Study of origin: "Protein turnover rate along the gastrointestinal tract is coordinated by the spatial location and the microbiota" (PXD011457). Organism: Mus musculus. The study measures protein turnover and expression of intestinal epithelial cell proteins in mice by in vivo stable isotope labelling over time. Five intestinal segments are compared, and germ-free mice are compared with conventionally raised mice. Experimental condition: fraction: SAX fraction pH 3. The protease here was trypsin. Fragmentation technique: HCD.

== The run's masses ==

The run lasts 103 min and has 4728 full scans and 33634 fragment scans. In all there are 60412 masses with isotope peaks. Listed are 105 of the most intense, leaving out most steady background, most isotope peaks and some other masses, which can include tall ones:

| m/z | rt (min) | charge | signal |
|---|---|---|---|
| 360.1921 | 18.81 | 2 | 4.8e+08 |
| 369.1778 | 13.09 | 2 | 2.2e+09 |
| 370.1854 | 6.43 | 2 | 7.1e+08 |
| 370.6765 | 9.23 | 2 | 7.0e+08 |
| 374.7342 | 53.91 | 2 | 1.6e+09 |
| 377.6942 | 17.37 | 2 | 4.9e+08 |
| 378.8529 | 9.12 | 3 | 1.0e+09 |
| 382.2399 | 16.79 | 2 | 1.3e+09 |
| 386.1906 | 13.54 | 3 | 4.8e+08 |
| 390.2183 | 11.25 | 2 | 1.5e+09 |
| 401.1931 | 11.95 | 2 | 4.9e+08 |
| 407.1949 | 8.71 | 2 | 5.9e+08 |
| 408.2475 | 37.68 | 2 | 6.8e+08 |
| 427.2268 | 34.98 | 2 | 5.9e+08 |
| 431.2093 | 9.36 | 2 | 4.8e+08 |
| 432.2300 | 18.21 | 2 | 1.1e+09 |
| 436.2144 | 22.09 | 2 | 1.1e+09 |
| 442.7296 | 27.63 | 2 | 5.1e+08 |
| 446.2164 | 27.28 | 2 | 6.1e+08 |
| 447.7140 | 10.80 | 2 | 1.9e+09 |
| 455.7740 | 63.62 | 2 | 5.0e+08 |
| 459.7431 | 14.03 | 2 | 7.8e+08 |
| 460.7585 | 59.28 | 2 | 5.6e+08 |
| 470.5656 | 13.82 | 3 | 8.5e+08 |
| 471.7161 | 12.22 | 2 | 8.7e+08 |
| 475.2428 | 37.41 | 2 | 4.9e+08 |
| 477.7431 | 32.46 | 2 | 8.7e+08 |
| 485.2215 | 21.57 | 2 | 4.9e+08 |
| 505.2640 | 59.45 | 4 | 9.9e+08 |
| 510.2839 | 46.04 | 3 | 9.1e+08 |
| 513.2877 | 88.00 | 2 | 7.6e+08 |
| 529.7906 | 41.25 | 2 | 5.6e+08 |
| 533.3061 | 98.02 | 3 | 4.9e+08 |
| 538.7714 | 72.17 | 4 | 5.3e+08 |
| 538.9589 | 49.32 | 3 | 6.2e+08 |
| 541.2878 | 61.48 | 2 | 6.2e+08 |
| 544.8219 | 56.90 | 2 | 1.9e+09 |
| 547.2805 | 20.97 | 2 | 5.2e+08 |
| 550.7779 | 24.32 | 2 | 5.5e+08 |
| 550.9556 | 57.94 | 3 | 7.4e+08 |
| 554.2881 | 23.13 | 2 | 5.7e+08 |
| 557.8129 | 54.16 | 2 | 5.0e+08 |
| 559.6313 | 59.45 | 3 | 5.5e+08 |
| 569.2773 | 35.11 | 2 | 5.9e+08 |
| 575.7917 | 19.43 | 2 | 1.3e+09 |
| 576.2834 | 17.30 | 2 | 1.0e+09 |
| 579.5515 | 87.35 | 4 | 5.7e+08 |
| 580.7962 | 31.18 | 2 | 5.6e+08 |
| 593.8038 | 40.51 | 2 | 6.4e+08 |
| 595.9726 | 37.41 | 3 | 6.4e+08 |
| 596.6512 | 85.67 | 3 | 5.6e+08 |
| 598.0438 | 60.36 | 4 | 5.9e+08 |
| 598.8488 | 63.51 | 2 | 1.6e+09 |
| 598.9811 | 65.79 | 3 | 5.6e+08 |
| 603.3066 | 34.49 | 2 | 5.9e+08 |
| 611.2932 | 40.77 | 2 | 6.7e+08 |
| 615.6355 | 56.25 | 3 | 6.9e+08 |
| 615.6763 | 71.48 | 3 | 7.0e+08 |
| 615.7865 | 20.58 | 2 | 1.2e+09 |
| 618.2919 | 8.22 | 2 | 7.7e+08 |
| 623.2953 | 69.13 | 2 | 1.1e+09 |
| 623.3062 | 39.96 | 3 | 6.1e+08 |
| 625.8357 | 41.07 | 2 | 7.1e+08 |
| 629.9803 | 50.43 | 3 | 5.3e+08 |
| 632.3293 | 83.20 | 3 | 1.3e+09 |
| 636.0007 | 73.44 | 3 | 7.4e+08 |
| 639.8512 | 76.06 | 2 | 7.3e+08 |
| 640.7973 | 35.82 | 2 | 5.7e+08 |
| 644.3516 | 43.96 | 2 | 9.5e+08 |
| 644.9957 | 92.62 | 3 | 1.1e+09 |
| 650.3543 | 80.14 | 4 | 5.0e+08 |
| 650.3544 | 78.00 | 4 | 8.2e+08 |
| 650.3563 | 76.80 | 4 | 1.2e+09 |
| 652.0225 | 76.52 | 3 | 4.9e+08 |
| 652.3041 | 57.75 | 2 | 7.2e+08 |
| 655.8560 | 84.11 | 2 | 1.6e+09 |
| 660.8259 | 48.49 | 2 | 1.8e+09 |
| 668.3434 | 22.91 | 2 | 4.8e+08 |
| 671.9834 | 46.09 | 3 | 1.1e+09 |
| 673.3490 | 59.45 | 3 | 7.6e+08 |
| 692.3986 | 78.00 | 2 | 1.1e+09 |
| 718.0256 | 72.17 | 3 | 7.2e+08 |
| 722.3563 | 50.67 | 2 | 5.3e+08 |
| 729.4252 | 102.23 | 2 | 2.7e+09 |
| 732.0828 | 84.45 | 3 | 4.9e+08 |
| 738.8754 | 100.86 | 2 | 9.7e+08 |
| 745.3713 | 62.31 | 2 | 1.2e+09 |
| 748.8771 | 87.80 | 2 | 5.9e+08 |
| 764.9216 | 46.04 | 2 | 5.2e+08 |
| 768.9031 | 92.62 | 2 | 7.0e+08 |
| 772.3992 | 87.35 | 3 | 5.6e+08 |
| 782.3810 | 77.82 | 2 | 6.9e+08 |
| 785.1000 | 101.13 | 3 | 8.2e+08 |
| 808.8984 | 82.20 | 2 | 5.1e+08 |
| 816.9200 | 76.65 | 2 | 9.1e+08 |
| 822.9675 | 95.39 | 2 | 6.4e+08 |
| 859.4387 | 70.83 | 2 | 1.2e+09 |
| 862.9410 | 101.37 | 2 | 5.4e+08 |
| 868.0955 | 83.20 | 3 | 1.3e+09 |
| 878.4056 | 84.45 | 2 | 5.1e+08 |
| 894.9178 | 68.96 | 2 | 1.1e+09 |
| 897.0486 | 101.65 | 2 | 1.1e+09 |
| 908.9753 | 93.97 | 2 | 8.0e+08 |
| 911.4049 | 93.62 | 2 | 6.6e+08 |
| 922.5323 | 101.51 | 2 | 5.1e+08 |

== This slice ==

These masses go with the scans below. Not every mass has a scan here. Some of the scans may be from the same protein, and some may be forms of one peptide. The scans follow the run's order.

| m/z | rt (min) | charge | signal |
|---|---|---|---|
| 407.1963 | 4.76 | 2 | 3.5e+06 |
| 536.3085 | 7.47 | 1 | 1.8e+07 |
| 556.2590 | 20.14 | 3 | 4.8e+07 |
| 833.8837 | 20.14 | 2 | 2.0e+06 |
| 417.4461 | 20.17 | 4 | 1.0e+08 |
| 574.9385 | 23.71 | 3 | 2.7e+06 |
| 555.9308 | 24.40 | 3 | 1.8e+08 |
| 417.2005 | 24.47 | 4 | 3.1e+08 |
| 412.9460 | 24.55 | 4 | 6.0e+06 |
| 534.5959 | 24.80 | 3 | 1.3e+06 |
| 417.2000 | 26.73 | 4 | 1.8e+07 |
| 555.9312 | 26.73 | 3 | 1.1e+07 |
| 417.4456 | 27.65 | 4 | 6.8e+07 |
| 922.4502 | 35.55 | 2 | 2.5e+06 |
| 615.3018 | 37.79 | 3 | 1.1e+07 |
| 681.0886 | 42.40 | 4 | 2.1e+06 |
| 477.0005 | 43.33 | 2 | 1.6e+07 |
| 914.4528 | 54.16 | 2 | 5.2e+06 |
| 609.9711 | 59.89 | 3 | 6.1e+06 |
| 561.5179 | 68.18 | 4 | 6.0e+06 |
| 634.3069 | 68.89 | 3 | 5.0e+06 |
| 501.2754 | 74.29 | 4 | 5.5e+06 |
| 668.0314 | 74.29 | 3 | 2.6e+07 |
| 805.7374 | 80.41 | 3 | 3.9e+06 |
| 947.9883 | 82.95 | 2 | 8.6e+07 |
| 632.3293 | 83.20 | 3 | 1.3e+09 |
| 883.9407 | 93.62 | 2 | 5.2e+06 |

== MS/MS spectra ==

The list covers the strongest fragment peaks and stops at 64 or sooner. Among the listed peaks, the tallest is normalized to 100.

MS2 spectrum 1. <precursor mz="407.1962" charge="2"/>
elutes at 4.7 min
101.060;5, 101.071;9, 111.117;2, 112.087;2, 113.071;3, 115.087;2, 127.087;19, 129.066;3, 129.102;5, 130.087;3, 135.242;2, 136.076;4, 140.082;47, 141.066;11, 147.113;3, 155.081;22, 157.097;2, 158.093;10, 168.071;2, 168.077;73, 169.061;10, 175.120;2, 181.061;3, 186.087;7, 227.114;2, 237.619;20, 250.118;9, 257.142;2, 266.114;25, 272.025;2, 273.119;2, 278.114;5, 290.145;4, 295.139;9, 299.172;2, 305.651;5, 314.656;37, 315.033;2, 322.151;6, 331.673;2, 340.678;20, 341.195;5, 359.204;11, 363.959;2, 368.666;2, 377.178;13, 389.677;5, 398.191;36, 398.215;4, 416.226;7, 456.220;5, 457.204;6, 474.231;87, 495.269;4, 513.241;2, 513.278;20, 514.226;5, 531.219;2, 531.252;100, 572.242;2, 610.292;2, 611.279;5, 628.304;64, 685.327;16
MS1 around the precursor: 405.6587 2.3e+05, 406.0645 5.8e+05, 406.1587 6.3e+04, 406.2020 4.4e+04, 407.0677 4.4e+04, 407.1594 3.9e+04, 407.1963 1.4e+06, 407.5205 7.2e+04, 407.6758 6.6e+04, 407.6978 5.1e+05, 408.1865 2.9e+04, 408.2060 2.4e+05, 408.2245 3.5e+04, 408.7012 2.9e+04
Proposed sequence: QGPGPSRD [0.99]
From: Keratin, type I cytoskeletal 19 (Krt19, P19001) (or a close relative)
Fragment assignments: y2 290.145, y3 377.178, y4 474.231, y4^2+ 237.619, y5 531.252, y6 628.304, y6^2+ 314.656, y7 685.327, b2 186.087, b7^2+ 340.678, y2-NH3 273.119, y4-H2O 456.220, y4-NH3 457.204, y5-H2O 513.241, y5-NH3 514.226, y6-H2O 610.292, y6-NH3 611.279, y6-H2O^2+ 305.651, b2-H2O 168.077, b2-NH3 169.061, b3-NH3 266.114, b4-H2O 322.151, b7-H2O^2+ 331.673, a1 101.071, a2 158.093, parent-H2O^2+ 398.191, internal GP-CO 127.087, internal GP 155.081, internal PSR 341.195, internal GPSR 398.215, internal PGPSR 495.269, immonium R-NH3 112.087

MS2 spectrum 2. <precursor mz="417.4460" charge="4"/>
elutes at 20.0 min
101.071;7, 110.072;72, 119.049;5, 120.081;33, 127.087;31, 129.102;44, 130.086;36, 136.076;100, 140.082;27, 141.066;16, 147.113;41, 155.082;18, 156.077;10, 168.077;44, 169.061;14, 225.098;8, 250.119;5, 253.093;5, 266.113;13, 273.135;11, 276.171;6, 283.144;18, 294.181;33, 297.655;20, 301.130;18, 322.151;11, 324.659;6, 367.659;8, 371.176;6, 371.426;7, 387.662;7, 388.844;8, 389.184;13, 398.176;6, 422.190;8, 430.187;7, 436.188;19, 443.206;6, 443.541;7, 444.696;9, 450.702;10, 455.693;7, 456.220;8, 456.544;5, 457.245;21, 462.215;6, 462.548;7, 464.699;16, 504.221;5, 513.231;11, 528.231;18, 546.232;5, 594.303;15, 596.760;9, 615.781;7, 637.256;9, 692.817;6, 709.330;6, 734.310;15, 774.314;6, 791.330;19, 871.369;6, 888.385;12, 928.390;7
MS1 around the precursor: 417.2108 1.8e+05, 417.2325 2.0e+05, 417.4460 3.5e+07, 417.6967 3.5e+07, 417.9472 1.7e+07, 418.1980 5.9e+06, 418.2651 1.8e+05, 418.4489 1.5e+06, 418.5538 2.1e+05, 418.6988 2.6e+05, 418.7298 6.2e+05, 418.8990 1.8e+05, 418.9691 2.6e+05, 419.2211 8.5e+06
Proposed sequence: QGPGPSRDYN(+0.98)HYFK [0.98]
From: Keratin, type I cytoskeletal 19 (Krt19, P19001) (or a close relative)
Fragment assignments: y1 147.113, y2 294.181, y3 457.245, y4 594.303, y4^2+ 297.655, y5 709.330, y9^2+ 615.781, y10^3+ 443.206, y11^2+ 692.817, y11^3+ 462.215, y12^4+ 371.176, y1-H2O 129.102, y1-NH3 130.086, y2-H2O 276.171, b2-H2O 168.077, b2-NH3 169.061, b3-NH3 266.113, b4-H2O 322.151, b8-H2O^2+ 389.184, b10-H2O^2+ 528.231, b11-H2O^2+ 596.760, a1 101.071, internal GP-CO 127.087, internal GP 155.082, internal N(+0.98)H-CO 225.098, internal N(+0.98)H 253.093, internal HY-CO 273.135, internal HY 301.130, internal PSRD 456.220, internal PSRDYN(+0.98) 734.310, immonium H 110.072, immonium F 120.081, immonium Y 136.076, y12^4+ 13C 371.426, y10^3+ 13C 443.541, y11^3+ 13C 462.548

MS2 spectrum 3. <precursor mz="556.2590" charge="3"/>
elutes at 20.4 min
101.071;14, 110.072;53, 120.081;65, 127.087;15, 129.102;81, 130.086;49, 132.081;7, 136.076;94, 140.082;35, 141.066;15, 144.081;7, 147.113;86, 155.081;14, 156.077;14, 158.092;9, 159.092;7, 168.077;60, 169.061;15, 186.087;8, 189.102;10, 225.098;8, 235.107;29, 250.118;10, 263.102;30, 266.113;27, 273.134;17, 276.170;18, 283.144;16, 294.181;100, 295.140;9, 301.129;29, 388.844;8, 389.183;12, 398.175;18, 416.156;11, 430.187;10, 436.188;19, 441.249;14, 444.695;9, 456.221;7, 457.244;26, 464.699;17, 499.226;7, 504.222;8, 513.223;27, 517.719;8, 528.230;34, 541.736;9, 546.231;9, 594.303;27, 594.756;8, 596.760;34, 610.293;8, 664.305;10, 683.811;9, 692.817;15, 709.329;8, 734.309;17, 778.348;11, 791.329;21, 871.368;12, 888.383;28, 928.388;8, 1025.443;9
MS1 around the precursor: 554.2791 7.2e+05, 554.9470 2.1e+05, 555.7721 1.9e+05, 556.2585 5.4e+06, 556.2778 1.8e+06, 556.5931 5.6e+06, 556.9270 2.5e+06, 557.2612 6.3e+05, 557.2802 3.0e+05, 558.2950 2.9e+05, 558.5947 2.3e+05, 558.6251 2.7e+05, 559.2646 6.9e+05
Same neutral mass as scan 2, at another charge and at about the same time. Shared peaks include that scan's y1, y2, y3, y4, y5 and y11^2+.
Proposed sequence: QGPGPSRDYN(+0.98)HYFK [0.98]
From: Keratin, type I cytoskeletal 19 (Krt19, P19001) (or a close relative)
Fragment assignments: y1 147.113, y2 294.181, y3 457.244, y4 594.303, y5 709.329, y10^2+ 664.305, y11^2+ 692.817, b2 186.087, y1-H2O 129.102, y1-NH3 130.086, y2-H2O 276.170, y11-H2O^2+ 683.811, b2-H2O 168.077, b2-NH3 169.061, b3-NH3 266.113, b8-NH3 778.348, b8-H2O^2+ 389.183, b10-H2O^2+ 528.230, b11-H2O^2+ 596.760, a1 101.071, a2 158.092, internal GP-CO 127.087, internal GP 155.081, internal HY-CO 273.134, internal HY 301.129, internal YN(+0.98)H 416.156, internal PSRD 456.221, internal PGPSRD 610.293, internal PSRDYN(+0.98) 734.309, immonium H 110.072, immonium F 120.081, immonium Y 136.076

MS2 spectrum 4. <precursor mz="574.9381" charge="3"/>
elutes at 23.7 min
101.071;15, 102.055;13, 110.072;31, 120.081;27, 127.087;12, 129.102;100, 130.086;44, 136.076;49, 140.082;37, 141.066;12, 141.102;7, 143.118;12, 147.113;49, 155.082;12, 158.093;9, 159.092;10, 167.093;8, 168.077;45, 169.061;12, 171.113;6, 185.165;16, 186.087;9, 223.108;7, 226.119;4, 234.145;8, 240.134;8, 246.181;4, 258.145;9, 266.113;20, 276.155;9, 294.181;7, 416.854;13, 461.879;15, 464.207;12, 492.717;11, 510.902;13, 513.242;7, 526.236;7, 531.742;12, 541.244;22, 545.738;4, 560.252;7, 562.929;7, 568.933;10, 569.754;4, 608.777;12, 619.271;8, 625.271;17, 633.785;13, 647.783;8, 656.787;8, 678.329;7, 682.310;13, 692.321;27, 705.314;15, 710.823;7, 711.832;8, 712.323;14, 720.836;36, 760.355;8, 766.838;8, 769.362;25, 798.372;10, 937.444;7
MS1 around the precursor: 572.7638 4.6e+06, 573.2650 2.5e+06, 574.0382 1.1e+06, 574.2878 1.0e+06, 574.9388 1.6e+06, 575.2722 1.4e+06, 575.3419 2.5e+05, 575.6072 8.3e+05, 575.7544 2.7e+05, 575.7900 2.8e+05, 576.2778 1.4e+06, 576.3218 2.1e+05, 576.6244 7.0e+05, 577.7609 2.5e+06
Proposed sequence: QGPGPSRDYNH(+57.02)YFK [0.30]; alternatively QGPGPSRD(+57.02)YNHYFK [0.05]
These differ only in where the modification sits.
From: Keratin, type I cytoskeletal 19 (Krt19, P19001) (or a close relative), if the peptide is right
Fragment assignments, assuming the first: y1 147.113, y2 294.181, y10^2+ 692.321, y11^2+ 720.836, y12^2+ 769.362, y12^3+ 513.242, b2 186.087, b11^2+ 633.785, y1-H2O 129.102, y1-NH3 130.086, y11-H2O^2+ 711.832, y11-NH3^2+ 712.323, y12-H2O^2+ 760.355, b2-H2O 168.077, b2-NH3 169.061, b3-NH3 266.113, b11-NH3^2+ 625.271, a1 101.071, a2 158.093, parent-H2O^3+ 568.933, internal GP-CO 127.087, internal GP 155.082, immonium H 110.072, immonium F 120.081, immonium Y 136.076

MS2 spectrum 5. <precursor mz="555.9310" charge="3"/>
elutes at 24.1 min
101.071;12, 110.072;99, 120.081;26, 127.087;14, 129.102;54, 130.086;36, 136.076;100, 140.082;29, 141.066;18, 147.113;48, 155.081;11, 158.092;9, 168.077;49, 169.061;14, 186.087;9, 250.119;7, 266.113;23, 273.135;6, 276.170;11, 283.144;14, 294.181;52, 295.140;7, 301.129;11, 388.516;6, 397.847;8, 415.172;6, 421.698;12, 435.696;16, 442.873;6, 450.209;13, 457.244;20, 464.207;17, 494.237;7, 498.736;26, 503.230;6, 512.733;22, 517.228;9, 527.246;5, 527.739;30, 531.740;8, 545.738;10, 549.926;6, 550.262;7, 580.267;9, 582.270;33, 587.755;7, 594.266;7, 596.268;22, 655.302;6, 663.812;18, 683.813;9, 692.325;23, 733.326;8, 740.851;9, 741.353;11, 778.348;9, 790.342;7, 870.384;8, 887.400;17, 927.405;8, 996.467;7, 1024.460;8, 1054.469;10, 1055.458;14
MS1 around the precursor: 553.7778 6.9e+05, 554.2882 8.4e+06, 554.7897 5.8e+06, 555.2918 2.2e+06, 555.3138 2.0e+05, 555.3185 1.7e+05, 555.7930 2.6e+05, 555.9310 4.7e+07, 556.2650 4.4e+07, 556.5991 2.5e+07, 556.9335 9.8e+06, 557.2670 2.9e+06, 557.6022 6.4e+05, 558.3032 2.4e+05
Relative to scan 2, the neutral mass is about 0.98 Da lighter. Shared peaks include scan 2's y1, y2 and y3. Shifted by that mass, divided by the ion's charge: that scan's y11^2+ to 692.325.
Proposed sequence: QGPGPSRDYNHYFK [0.90]
From: Keratin, type I cytoskeletal 19 (Krt19, P19001) (or a close relative)
Fragment assignments: y1 147.113, y2 294.181, y3 457.244, y10^2+ 663.812, y11^2+ 692.325, y12^2+ 740.851, y12^3+ 494.237, b2 186.087, y1-H2O 129.102, y1-NH3 130.086, y2-H2O 276.170, y10-NH3^2+ 655.302, y11-NH3^2+ 683.813, b2-H2O 168.077, b2-NH3 169.061, b3-NH3 266.113, b8-NH3 778.348, b10-H2O 1054.469, b10-NH3 1055.458, b10-H2O^2+ 527.739, b11-H2O^2+ 596.268, a1 101.071, a2 158.092, parent-H2O^3+ 549.926, internal GP-CO 127.087, internal GP 155.081, internal HY-CO 273.135, internal HY 301.129, internal YNH 415.172, internal PSRDYN 733.326, immonium H 110.072, immonium F 120.081, immonium Y 136.076, parent-H2O^3+ 13C 550.262, y12^2+ 13C 741.353

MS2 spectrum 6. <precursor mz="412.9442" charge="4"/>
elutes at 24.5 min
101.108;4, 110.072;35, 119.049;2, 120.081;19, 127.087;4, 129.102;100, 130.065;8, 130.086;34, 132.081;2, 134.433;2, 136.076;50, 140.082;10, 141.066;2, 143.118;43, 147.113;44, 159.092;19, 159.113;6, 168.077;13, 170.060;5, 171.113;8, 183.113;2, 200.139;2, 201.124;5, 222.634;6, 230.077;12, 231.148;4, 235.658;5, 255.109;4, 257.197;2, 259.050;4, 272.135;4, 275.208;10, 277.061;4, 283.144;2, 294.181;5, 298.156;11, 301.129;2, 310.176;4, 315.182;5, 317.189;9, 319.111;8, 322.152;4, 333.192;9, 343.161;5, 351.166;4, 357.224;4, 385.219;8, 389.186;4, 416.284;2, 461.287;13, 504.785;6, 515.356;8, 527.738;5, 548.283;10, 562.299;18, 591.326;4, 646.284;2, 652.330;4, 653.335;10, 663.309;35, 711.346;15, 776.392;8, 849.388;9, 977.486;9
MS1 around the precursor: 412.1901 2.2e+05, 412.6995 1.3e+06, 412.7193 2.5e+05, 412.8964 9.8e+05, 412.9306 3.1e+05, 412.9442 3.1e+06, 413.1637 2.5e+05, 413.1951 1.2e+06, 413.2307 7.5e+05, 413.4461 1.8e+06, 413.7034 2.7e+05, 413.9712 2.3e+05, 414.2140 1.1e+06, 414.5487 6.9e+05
Proposed sequence: (-17.03)-QGPGPSRDYNHYFK [0.60]
From: Keratin, type I cytoskeletal 19 (Krt19, P19001) (or a close relative), if the peptide is right
Fragment assignments: y1 147.113, y2 294.181, b7 663.309, y1-H2O 129.102, y1-NH3 130.086, b7-NH3 646.284, a2 141.066, immonium K 101.108, immonium H 110.072, immonium F 120.081, immonium Y 136.076

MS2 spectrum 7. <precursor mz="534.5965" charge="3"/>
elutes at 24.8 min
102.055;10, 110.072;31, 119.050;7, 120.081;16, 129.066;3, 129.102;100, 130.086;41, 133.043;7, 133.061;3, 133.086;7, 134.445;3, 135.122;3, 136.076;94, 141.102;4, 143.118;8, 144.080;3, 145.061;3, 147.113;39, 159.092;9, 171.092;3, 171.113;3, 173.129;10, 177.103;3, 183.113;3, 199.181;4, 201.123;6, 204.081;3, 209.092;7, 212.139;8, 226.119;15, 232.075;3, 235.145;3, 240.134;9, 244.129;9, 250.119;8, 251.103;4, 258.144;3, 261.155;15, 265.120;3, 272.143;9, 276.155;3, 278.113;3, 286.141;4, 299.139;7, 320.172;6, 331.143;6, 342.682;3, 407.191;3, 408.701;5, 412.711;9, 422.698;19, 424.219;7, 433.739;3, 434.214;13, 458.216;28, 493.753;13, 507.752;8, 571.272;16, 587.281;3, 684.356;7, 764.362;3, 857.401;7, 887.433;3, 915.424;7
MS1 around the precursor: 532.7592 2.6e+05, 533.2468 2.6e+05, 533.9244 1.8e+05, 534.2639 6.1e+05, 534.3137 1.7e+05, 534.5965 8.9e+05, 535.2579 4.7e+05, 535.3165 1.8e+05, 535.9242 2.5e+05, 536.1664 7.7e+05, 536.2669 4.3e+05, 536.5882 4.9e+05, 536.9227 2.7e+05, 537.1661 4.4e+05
Proposed sequence: NYRHLC(+57.02)AVYYNK via the M+1 peak [0.99]
From: Phenylalanine--tRNA ligase beta subunit (Farsb, Q9WUA2)
Fragment assignments: y1 147.113, y2 261.155, y3 424.219, y4 587.281, b2 278.113, b3 434.214, b4 571.272, b4^2+ 286.141, b5 684.356, b5^2+ 342.682, b6^2+ 422.698, b7 915.424, b7^2+ 458.216, b8^2+ 507.752, y1-H2O 129.102, y1-NH3 130.086, y2-NH3 244.129, y3-NH3 407.191, a2 250.119, a7 887.433, internal AV-CO 143.118, internal AV 171.113, internal C(+57.02)A-CO 204.081, internal C(+57.02)A 232.075, internal YR 320.172, internal C(+57.02)AV 331.143, immonium H 110.072, immonium C(cam) 133.043, immonium Y 136.076

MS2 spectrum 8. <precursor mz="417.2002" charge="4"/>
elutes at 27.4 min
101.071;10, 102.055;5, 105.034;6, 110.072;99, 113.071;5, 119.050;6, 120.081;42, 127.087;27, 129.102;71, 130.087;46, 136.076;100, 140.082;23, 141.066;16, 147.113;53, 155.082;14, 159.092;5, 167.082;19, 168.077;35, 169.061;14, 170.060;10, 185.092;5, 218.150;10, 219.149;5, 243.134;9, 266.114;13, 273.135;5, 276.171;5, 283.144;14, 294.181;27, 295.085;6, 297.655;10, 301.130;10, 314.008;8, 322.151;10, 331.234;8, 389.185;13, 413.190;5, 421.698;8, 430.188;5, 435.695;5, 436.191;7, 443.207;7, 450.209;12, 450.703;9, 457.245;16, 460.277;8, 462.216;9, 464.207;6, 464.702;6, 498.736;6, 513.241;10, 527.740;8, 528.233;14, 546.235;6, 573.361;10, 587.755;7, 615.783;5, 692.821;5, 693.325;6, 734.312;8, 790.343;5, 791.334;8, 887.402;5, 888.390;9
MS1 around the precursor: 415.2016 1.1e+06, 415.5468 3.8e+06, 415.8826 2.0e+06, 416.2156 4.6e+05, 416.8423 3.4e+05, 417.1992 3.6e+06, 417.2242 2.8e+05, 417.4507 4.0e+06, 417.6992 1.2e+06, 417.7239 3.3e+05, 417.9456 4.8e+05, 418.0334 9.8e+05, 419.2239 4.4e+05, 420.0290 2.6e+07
The same neutral mass as scan 5, at another charge, but 3 min later. The peaks in common include that scan's y1, y2 and y3.
Proposed sequence: QGPGPSRDYNHYFK [0.90]
From: Keratin, type I cytoskeletal 19 (Krt19, P19001) (or a close relative)
Fragment assignments: y1 147.113, y2 294.181, y3 457.245, y4^2+ 297.655, y13^3+ 513.241, y1-H2O 129.102, y1-NH3 130.087, y2-H2O 276.171, b2-H2O 168.077, b2-NH3 169.061, b3-NH3 266.114, b4-H2O 322.151, b8-H2O^2+ 389.185, b10-H2O^2+ 527.740, b10-NH3^2+ 528.233, a1 101.071, internal GP-CO 127.087, internal GP 155.082, internal PS-H2O 167.082, internal PS 185.092, internal HY-CO 273.135, internal HY 301.130, immonium H 110.072, immonium F 120.081, immonium Y 136.076

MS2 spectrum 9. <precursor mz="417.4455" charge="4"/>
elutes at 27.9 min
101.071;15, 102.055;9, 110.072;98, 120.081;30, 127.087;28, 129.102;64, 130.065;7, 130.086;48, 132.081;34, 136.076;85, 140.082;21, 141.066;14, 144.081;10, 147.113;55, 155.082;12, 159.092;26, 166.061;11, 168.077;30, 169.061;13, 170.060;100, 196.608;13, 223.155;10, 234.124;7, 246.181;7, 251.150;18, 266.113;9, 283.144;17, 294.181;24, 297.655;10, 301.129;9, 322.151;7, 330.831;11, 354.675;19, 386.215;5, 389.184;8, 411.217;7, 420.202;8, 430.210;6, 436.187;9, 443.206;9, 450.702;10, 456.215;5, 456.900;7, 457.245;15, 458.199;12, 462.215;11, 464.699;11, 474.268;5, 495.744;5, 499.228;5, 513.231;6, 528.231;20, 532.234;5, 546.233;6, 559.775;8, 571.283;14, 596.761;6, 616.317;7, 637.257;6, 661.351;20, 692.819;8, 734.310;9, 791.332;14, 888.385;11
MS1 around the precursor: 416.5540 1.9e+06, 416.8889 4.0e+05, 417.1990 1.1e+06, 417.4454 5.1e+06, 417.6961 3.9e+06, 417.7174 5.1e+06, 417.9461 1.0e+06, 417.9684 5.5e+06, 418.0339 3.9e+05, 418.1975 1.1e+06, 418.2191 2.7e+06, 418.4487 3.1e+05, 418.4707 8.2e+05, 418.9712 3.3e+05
Same precursor as scan 2, but 8 min later. Recurring here: that scan's y1, y2, y3, y4^2+, y10^3+, y11^2+ and y11^3+.
Proposed sequence: QGPGPSRDYN(+0.98)HYFK [0.75]; alternatively QGPGPSR(+0.98)DYNHYFK [0.10]
These differ only in where the modification sits.
From: Keratin, type I cytoskeletal 19 (Krt19, P19001) (or a close relative)
Fragment assignments, assuming the first: y1 147.113, y2 294.181, y3 457.245, y4^2+ 297.655, y10^3+ 443.206, y11^2+ 692.819, y11^3+ 462.215, y1-H2O 129.102, y1-NH3 130.086, b2-H2O 168.077, b2-NH3 169.061, b3-NH3 266.113, b4-H2O 322.151, b8-H2O^2+ 389.184, b10-H2O^2+ 528.231, b11-H2O^2+ 596.761, a1 101.071, internal GP-CO 127.087, internal GP 155.082, internal HY 301.129, internal PSRDYN(+0.98) 734.310, immonium H 110.072, immonium F 120.081, immonium Y 136.076

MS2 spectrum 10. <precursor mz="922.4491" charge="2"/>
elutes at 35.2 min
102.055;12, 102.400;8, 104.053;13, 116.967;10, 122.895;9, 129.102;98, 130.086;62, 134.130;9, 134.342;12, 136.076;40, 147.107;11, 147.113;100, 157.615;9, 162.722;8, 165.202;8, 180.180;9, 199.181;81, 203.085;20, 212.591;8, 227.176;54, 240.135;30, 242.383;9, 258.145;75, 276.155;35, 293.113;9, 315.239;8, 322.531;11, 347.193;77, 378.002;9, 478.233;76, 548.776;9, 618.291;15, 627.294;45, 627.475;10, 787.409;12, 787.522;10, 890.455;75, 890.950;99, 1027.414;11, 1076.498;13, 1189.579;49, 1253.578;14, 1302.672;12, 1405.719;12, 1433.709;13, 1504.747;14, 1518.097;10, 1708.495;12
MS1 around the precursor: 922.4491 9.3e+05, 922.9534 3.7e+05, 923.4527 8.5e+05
Proposed sequence: ILSEM(+15.99)RSQYEIMAEK [0.90]
From: Keratin, type I cytoskeletal 19 (Krt19, P19001) (or a close relative)
Fragment assignments: y1 147.113, y2 276.155, y3 347.193, y4 478.233, b2 227.176, b10 1253.578, b10^2+ 627.294, y1-H2O 129.102, y1-NH3 130.086, y2-H2O 258.145, b10-CH4SO 1189.579, b10-H2O^2+ 618.291, b11-CH4SO 1302.672, b12-CH4SO 1433.709, b13-CH4SO 1504.747, a2 199.181, parent-CH4SO^2+ 890.455, internal MA 203.085, internal YE 293.113, immonium E 102.055, immonium M 104.053, immonium Y 136.076, parent-CH4SO^2+ 13C 890.950

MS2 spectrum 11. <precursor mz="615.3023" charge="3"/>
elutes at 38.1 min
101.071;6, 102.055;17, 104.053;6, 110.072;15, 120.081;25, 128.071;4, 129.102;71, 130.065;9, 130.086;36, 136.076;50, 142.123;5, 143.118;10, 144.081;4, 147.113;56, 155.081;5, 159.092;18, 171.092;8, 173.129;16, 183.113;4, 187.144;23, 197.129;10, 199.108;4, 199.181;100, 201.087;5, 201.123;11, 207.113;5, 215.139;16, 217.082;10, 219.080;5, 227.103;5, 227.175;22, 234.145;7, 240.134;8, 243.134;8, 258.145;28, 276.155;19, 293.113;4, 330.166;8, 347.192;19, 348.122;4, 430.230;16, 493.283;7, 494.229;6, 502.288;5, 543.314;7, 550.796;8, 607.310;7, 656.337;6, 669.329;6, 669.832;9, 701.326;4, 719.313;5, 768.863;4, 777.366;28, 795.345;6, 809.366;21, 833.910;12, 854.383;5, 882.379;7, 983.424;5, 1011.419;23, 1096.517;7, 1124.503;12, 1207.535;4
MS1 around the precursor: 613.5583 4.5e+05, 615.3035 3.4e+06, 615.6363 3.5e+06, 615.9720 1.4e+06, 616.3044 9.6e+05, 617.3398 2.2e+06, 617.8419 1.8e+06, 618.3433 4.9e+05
Same neutral mass as scan 10, at another charge, but 3 min later. A modification may sit on another residue here, which would move the fragments between the two sites. Recurring here: scan 10's b2, y1, y2 and y3.
Proposed sequence: ILSEMRSQYEIM(+15.99)AEK [0.98]
From: Keratin, type I cytoskeletal 19 (Krt19, P19001) (or a close relative)
Fragment assignments: y1 147.113, y2 276.155, y3 347.192, y4 494.229, y5 607.310, y11^2+ 701.326, y13^2+ 809.366, b2 227.175, y1-H2O 129.102, y1-NH3 130.086, y2-H2O 258.145, y3-NH3 330.166, y4-CH4SO 430.230, y5-CH4SO 543.314, y11-CH4SO^2+ 669.329, y13-CH4SO^2+ 777.366, a2 199.181, internal LS-CO 173.129, internal LS-H2O 183.113, internal AE 201.087, internal LS 201.123, internal EI-CO 215.139, internal SE 217.082, internal M(+15.99)A 219.080, internal EI 243.134, internal YE 293.113, internal SEM 348.122, immonium Q 101.071, immonium E 102.055, immonium M 104.053, immonium Y 136.076, y11-CH4SO^2+ 13C 669.832

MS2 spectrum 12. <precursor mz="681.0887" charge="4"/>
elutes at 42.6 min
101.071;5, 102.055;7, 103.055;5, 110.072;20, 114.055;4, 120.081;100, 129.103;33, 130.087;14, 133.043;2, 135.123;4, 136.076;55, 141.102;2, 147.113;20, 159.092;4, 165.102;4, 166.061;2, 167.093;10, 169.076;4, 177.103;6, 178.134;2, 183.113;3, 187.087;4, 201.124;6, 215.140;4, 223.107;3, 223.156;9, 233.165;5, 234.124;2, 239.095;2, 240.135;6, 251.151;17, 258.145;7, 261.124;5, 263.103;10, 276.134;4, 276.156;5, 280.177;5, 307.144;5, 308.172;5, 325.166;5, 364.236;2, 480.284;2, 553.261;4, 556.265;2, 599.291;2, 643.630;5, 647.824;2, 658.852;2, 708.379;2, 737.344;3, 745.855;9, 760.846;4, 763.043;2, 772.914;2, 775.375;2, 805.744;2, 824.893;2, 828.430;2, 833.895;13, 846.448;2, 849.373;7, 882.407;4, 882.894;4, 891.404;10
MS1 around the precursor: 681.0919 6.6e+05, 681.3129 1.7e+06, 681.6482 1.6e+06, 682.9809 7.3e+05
Proposed sequence: not identified

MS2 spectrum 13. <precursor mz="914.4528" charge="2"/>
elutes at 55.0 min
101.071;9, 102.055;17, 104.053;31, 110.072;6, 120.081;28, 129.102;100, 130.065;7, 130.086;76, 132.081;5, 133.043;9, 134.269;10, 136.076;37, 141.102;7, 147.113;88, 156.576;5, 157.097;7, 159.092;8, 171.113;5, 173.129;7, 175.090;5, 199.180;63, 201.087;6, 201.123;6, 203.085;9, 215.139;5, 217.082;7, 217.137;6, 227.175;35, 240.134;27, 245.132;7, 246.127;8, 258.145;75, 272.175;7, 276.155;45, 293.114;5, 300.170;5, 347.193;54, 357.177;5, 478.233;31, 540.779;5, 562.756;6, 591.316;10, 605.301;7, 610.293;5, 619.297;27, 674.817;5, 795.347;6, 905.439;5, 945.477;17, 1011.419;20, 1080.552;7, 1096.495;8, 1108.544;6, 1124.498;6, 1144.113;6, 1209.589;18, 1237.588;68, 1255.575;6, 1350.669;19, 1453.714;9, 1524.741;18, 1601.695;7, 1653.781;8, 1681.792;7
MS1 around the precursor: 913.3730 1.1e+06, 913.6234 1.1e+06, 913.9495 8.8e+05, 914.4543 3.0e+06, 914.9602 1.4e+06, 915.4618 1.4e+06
Against scan 10, this peptide measures about 15.99 Da lighter. The peaks in common include scan 10's b2, y1, y2, y3 and y4. Shifted by that mass, divided by the ion's charge: that scan's b10 to 1237.588, b10^2+ to 619.297.
Proposed sequence: ILSEMRSQYEIMAEK [0.99]
From: Keratin, type I cytoskeletal 19 (Krt19, P19001) (or a close relative)
Fragment assignments: y1 147.113, y2 276.155, y3 347.193, y4 478.233, y5 591.316, b2 227.175, b8 945.477, b9 1108.544, b10 1237.588, b10^2+ 619.297, b11 1350.669, b14 1681.792, y1-H2O 129.102, y1-NH3 130.086, y2-H2O 258.145, b10-H2O^2+ 610.293, a2 199.180, a9 1080.552, a10 1209.589, parent-H2O^2+ 905.439, internal LS-CO 173.129, internal MA-CO 175.090, internal AE 201.087, internal LS 201.123, internal MA 203.085, internal SE 217.082, internal IM-CO 217.137, internal IM 245.132, internal YE 293.114, immonium Q 101.071, immonium E 102.055, immonium M 104.053, immonium Y 136.076

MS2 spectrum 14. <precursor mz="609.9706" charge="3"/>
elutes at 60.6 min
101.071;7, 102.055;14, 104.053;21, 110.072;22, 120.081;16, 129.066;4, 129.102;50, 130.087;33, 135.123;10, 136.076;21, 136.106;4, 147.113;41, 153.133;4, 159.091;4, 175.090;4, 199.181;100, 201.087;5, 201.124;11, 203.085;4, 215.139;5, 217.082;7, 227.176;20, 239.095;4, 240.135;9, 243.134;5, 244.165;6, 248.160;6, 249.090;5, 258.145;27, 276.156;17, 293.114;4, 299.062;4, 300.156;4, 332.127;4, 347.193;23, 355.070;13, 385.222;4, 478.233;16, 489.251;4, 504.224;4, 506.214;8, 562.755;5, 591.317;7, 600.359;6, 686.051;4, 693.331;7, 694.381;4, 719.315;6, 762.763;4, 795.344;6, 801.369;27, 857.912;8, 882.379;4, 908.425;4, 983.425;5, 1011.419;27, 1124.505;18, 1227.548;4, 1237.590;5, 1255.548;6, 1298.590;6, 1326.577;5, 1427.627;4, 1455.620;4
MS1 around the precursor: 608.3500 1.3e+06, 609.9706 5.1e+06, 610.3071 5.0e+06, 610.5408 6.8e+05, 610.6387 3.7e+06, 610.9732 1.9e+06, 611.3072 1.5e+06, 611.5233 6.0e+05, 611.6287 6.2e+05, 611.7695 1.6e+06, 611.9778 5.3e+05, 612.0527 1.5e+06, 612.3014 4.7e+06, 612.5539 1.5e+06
Same neutral mass as scan 13, at another charge, but 6 min later. The peaks in common include that scan's b2, b10, y1, y2, y3, y4 and y5.
Proposed sequence: ILSEMRSQYEIMAEK [0.99]
From: Keratin, type I cytoskeletal 19 (Krt19, P19001) (or a close relative)
Fragment assignments: y1 147.113, y2 276.156, y3 347.193, y4 478.233, y5 591.317, y11^2+ 693.331, y13^2+ 801.369, y14^2+ 857.912, b2 227.176, b10 1237.590, y1-H2O 129.102, y1-NH3 130.087, y2-H2O 258.145, a2 199.181, internal MA-CO 175.090, internal AE 201.087, internal LS 201.124, internal MA 203.085, internal EI-CO 215.139, internal SE 217.082, internal EI 243.134, internal YE 293.114, internal MAE 332.127, internal SEMR 504.224, immonium Q 101.071, immonium E 102.055, immonium M 104.053, immonium Y 136.076

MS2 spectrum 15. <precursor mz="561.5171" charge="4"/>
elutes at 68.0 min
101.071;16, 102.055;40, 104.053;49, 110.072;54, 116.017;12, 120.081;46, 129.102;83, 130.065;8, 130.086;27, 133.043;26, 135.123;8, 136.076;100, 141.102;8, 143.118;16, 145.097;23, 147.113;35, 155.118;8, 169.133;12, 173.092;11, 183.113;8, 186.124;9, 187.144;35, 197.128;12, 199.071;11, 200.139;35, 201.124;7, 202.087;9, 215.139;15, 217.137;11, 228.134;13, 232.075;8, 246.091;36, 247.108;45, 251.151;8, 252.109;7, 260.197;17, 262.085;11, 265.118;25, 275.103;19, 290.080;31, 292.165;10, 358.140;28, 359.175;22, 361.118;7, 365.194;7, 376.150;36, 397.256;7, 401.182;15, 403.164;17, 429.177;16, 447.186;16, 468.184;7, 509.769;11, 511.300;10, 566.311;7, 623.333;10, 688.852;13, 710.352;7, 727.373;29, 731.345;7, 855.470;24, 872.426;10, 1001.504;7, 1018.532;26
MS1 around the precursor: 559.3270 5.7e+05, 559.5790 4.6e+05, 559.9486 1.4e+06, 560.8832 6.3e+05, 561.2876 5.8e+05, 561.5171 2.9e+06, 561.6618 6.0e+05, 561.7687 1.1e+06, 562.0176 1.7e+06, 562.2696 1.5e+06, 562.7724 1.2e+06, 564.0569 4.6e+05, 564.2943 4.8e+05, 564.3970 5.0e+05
Proposed sequence: EYTAC(+57.02)ELMNIYKTDNHLK [0.99]
From: Phenylalanine--tRNA ligase beta subunit (Farsb, Q9WUA2)
Fragment assignments: y1 147.113, y2 260.197, y3 397.256, y4 511.300, y6 727.373, y7 855.470, y8 1018.532, y8^2+ 509.769, y9^2+ 566.311, y10^2+ 623.333, y11^2+ 688.852, y1-H2O 129.102, y1-NH3 130.086, y6-NH3 710.352, y8-NH3 1001.504, b2-H2O 275.103, b3-H2O 376.150, b4-H2O 447.186, a1 102.055, a2 265.118, internal TA-CO 145.097, internal TA 173.092, internal NI-CO 200.139, internal NI 228.134, internal AC(+57.02) 232.075, internal MN 246.091, internal HL 251.151, internal NH 252.109, internal C(+57.02)E-CO 262.085, internal C(+57.02)E 290.080, internal YK 292.165, internal LMN 359.175, internal AC(+57.02)E 361.118, internal NHL 365.194, internal C(+57.02)EL 403.164, internal TDNH 468.184, immonium M 104.053, immonium H 110.072, immonium C(cam) 133.043, immonium Y 136.076

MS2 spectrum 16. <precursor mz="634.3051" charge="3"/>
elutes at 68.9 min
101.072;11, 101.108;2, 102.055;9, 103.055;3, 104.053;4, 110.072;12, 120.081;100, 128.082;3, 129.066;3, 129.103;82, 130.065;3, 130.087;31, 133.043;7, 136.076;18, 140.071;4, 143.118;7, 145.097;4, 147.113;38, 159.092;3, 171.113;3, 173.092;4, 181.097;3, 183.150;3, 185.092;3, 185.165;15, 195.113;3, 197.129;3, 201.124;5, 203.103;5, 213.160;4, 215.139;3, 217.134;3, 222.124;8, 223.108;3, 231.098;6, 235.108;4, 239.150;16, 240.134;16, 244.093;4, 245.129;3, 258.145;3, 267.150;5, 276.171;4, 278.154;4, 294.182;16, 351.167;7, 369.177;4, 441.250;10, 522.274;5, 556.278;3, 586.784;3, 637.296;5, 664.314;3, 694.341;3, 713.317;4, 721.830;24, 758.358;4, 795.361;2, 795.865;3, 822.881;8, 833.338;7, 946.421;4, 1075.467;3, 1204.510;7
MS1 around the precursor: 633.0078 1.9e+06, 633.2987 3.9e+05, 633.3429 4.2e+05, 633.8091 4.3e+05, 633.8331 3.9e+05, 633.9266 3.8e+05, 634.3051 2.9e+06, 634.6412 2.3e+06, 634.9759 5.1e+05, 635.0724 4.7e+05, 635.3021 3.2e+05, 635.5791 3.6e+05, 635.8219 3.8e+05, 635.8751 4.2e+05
Proposed sequence: QKEEIC(+57.02)RC(+57.02)IQDFFK [0.99]
From: Translation initiation factor eIF2 assembly protein (Cdc123, Q8CII2)
Fragment assignments: y1 147.113, y2 294.182, y3 441.250, y4 556.278, y9^2+ 637.296, y11^2+ 758.358, y12^2+ 822.881, y1-H2O 129.103, y1-NH3 130.087, y2-H2O 276.171, b2-H2O 239.150, b2-NH3 240.134, b2-H2O^2+ 120.081, b3-NH3 369.177, b3-NH3^2+ 185.092, b10-H2O^2+ 664.314, b11-H2O^2+ 721.830, b12-H2O^2+ 795.361, a1 101.072, internal QD 244.093, internal KE 258.145, immonium K 101.108, immonium E 102.055, immonium C(cam) 133.043, b12-H2O^2+ 13C 795.865

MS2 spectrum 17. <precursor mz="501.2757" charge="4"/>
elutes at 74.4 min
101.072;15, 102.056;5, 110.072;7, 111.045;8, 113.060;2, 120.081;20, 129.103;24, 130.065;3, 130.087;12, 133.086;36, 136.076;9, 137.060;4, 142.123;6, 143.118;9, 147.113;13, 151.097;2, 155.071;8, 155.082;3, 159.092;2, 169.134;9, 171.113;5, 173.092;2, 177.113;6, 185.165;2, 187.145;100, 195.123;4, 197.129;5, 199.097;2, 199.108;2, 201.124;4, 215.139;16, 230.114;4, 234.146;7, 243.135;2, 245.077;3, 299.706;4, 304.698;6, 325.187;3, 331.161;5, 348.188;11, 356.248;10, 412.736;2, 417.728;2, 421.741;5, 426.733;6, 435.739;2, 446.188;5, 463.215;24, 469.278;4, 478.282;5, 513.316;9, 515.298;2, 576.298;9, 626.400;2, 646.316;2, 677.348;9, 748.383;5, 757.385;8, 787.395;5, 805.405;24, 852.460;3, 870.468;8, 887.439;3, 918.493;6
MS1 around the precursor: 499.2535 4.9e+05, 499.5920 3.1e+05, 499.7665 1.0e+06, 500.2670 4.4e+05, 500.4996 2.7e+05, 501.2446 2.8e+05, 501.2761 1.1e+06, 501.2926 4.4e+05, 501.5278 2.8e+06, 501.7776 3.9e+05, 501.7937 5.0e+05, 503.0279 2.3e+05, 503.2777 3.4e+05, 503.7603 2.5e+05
Proposed sequence: TIEDLRDKILGATIDNSK [0.99]
From: Keratin, type I cytoskeletal 19 (Krt19, P19001) (or a close relative)
Fragment assignments: y1 147.113, y2 234.146, y3 348.188, y4 463.215, y5 576.298, y6 677.348, y7 748.383, y8 805.405, y9 918.493, y14^3+ 515.298, b2 215.139, y1-H2O 129.103, y1-NH3 130.087, y3-NH3 331.161, y4-NH3 446.188, y8-H2O 787.395, b2-H2O 197.129, a2 187.145, internal LG-CO 143.118, internal AT-H2O 155.082, internal LG 171.113, internal AT 173.092, internal GAT 230.114, internal IE 243.135, internal ED 245.077, internal LRDK 513.316, immonium E 102.056

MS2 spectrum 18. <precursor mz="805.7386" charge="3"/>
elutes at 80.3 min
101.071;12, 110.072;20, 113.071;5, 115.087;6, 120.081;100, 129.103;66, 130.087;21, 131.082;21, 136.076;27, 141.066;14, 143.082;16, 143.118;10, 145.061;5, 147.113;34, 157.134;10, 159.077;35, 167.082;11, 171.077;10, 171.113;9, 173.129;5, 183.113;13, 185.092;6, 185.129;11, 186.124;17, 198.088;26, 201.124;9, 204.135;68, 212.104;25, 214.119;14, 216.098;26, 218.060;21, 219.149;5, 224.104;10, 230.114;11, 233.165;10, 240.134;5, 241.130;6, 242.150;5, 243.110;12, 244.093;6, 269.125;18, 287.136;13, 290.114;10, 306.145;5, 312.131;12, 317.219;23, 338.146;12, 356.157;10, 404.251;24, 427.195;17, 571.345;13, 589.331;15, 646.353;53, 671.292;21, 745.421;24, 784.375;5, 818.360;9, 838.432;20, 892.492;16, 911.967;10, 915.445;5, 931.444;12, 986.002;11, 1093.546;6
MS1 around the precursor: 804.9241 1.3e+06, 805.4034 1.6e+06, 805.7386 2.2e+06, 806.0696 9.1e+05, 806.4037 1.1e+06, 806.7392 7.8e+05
Proposed sequence: ASAGSAFFPGRC(+57.02)AEIFVGGQSIGK via the M+1 peak [0.99]
From: Phenylalanine--tRNA ligase beta subunit (Farsb, Q9WUA2)
Fragment assignments: y1 147.113, y2 204.135, y3 317.219, y4 404.251, y6 589.331, y7 646.353, y8 745.421, y9 892.492, y16^2+ 838.432, y17^2+ 911.967, b2 159.077, b3 230.114, b4 287.136, y1-H2O 129.103, y1-NH3 130.087, y2-H2O 186.124, b2-H2O 141.066, b3-H2O 212.104, b4-H2O 269.125, b5-H2O 356.157, b6-H2O 427.195, a2 131.082, internal IG-CO 143.118, internal GS 145.061, internal IG 171.113, internal SI-CO 173.129, internal SI-H2O 183.113, internal QS-H2O 198.088, internal SI 201.124, internal VGG 214.119, internal QS 216.098, internal GGQ 243.110, internal SAF 306.145, internal PGRC(+57.02)AE 671.292, immonium Q 101.071, immonium F 120.081

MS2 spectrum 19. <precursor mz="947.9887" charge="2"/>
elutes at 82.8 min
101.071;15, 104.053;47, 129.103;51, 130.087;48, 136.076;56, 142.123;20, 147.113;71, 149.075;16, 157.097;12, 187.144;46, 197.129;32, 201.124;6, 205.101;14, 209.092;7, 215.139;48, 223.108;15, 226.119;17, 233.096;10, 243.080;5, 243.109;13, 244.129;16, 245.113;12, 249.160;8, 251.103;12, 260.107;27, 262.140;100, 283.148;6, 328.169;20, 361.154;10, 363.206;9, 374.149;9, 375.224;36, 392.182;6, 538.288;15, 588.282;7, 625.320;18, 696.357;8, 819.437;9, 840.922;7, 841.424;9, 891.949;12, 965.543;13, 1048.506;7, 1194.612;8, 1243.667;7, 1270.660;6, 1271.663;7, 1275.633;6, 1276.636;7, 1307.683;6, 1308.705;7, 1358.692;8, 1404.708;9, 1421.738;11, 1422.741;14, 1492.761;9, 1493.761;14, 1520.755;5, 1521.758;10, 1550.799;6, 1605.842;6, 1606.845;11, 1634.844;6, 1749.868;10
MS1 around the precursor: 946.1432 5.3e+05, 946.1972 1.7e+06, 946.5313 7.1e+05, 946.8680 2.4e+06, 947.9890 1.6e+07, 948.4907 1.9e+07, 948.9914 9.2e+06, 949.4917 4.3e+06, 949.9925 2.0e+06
Proposed sequence: ITMQNLNDRLASYLDK [0.65]; alternatively LTMQNLNDRLASYLDK [0.30]
Leucine and isoleucine cannot be told apart here.
From: Keratin, type I cytoskeletal 19 (Krt19, P19001) (or a close relative)
Fragment assignments, assuming the first: y1 147.113, y2 262.140, y3 375.224, y4 538.288, y5 625.320, y6 696.357, y8 965.543, y10 1194.612, y12 1421.738, y14^2+ 840.922, b2 215.139, b5 588.282, b11 1270.660, b13 1520.755, y1-H2O 129.103, y1-NH3 130.087, y2-H2O 244.129, y2-NH3 245.113, y12-NH3 1404.708, b2-H2O 197.129, b3-H2O 328.169, a2 187.144, a13 1492.761, internal TM-CO 205.101, internal SY-CO 223.108, internal TM 233.096, internal QN 243.109, internal SY 251.103, internal MQ 260.107, internal TMQ 361.154, internal MQN 374.149, internal YLD 392.182, immonium Q 101.071, immonium M 104.053, immonium Y 136.076, y14^2+ 13C 841.424, b11 13C 1271.663, y12 13C 1422.741, a13 13C 1493.761, b13 13C 1521.758

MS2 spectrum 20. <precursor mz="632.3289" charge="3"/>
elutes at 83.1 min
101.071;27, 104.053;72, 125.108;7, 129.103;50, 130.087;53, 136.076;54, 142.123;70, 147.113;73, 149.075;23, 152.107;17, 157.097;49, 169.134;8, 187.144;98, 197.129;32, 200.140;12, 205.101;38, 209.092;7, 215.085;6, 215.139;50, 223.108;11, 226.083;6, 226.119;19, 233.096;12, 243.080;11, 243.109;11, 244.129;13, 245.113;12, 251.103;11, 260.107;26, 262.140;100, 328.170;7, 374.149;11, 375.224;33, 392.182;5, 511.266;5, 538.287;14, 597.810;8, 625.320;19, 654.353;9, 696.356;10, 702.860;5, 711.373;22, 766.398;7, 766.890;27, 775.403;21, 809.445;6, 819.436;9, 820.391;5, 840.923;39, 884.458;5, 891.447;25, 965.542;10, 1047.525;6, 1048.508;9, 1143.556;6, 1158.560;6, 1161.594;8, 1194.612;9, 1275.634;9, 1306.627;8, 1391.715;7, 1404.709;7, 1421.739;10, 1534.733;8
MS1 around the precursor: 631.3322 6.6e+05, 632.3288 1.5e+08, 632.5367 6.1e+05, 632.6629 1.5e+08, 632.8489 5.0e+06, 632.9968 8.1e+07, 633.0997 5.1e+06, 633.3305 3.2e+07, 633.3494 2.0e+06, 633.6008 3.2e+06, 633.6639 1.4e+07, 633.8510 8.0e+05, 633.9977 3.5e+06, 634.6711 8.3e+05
Proposed sequence: ITMQNLNDRLASYLDK [0.65]; alternatively LTMQNLNDRLASYLDK [0.30]
Leucine and isoleucine cannot be told apart here.
From: Keratin, type I cytoskeletal 19 (Krt19, P19001) (or a close relative)
Fragment assignments, assuming the first: y1 147.113, y2 262.140, y3 375.224, y4 538.287, y5 625.320, y6 696.356, y7 809.445, y8 965.542, y10 1194.612, y10^2+ 597.810, y11^2+ 654.353, y12 1421.739, y12^2+ 711.373, y13^2+ 775.403, y14^2+ 840.923, y15^2+ 891.447, b2 215.139, y1-H2O 129.103, y1-NH3 130.087, y2-H2O 244.129, y2-NH3 245.113, y12-NH3 1404.709, y12-NH3^2+ 702.860, y13-H2O^2+ 766.398, y13-NH3^2+ 766.890, b2-H2O 197.129, b3-H2O 328.170, a2 187.144, internal TM-CO 205.101, internal TM-H2O 215.085, internal SY-CO 223.108, internal TM 233.096, internal QN 243.109, internal SY 251.103, internal MQ 260.107, internal MQN 374.149, internal YLD 392.182, immonium Q 101.071, immonium M 104.053, immonium Y 136.076

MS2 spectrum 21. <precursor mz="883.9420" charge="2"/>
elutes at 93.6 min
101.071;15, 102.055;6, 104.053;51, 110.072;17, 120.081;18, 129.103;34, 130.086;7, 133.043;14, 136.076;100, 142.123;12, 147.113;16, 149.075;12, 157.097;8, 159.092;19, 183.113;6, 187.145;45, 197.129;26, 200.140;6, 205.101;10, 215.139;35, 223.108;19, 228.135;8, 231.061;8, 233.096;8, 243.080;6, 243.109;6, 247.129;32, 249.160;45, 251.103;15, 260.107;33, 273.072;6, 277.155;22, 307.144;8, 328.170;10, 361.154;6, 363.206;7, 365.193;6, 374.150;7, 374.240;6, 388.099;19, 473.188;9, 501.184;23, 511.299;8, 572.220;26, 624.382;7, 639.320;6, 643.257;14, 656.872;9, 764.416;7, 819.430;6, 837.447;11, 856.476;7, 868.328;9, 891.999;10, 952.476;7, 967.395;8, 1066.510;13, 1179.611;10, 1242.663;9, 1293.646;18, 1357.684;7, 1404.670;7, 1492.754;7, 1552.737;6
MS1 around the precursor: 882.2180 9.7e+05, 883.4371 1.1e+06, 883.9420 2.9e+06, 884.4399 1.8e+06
Proposed sequence: ITMQNLNDRLASYLD [0.70]; alternatively LTMQNLNDRLASYLD [0.30]
Leucine and isoleucine cannot be told apart here.
From: Keratin, type I cytoskeletal 19 (Krt19, P19001) (or a close relative)
Fragment assignments, assuming the first: y2 247.129, y7 837.447, y8 952.476, y9 1066.510, y10 1179.611, y11 1293.646, y13 1552.737, b2 215.139, b12 1357.684, y7-H2O 819.430, y12-NH3 1404.670, b2-H2O 197.129, b3-H2O 328.170, a2 187.145, internal TMQ 361.154, internal MQN 374.150, immonium Q 101.071, immonium M 104.053, immonium Y 136.076

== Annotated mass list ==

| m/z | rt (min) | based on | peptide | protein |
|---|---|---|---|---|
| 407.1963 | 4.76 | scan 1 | QGPGPSRD | Krt19 (or a close relative) |
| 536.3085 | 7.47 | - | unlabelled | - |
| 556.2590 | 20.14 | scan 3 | QGPGPSRDYN(+0.98)HYFK | Krt19 (or a close relative) |
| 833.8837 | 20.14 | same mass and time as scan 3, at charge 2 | QGPGPSRDYN(+0.98)HYFK | Krt19 (or a close relative) |
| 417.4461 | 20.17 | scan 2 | QGPGPSRDYN(+0.98)HYFK | Krt19 (or a close relative) |
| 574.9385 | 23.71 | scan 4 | QGPGPSRDYNH(+57.02)YFK (only a guess) | Krt19 (or a close relative), if the peptide is right |
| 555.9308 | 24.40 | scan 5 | QGPGPSRDYNHYFK | Krt19 (or a close relative) |
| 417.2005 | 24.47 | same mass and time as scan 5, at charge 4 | QGPGPSRDYNHYFK | Krt19 (or a close relative) |
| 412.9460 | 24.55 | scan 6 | (-17.03)-QGPGPSRDYNHYFK (uncertain) | Krt19 (or a close relative), if the peptide is right |
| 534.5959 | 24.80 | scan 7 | NYRHLC(+57.02)AVYYNK via the M+1 peak | Farsb |
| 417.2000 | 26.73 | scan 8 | QGPGPSRDYNHYFK | Krt19 (or a close relative) |
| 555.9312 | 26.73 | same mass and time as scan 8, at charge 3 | QGPGPSRDYNHYFK | Krt19 (or a close relative) |
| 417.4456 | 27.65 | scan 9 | QGPGPSRDYN(+0.98)HYFK (site uncertain) | Krt19 (or a close relative) |
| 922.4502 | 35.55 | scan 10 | ILSEM(+15.99)RSQYEIMAEK | Krt19 (or a close relative) |
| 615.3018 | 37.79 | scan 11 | ILSEMRSQYEIM(+15.99)AEK | Krt19 (or a close relative) |
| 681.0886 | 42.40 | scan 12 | unlabelled | - |
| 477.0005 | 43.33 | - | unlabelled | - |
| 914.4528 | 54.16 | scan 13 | ILSEMRSQYEIMAEK | Krt19 (or a close relative) |
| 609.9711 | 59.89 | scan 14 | ILSEMRSQYEIMAEK | Krt19 (or a close relative) |
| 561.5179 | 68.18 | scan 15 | EYTAC(+57.02)ELMNIYKTDNHLK | Farsb |
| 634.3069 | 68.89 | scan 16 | QKEEIC(+57.02)RC(+57.02)IQDFFK | Cdc123 |
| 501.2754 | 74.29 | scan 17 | TIEDLRDKILGATIDNSK | Krt19 (or a close relative) |
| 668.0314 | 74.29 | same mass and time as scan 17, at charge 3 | TIEDLRDKILGATIDNSK | Krt19 (or a close relative) |
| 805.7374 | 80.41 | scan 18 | ASAGSAFFPGRC(+57.02)AEIFVGGQSIGK via the M+1 peak | Farsb |
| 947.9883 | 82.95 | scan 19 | ITMQNLNDRLASYLDK (I or L uncertain) | Krt19 (or a close relative) |
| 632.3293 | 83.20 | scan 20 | ITMQNLNDRLASYLDK (I or L uncertain) | Krt19 (or a close relative) |
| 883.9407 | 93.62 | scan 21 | ITMQNLNDRLASYLD (I or L uncertain) | Krt19 (or a close relative) |

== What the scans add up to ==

- Scans 1, 2, 3, 5, 8, 9, 10, 11, 13, 14, 17, 19, 20 and 21: 6 peptides of Keratin, type I cytoskeletal 19 (Krt19, P19001). These scans cover residues 85-100, 122-153 and 251-265 of its 403 residues. 2 of the peptides could also come from a close relative. Scans 4 and 6 may belong here too.
- Scans 7, 15 and 18: 3 peptides of Phenylalanine--tRNA ligase beta subunit (Farsb, Q9WUA2). These scans cover residues 191-208, 493-504 and 537-560 of its 589 residues.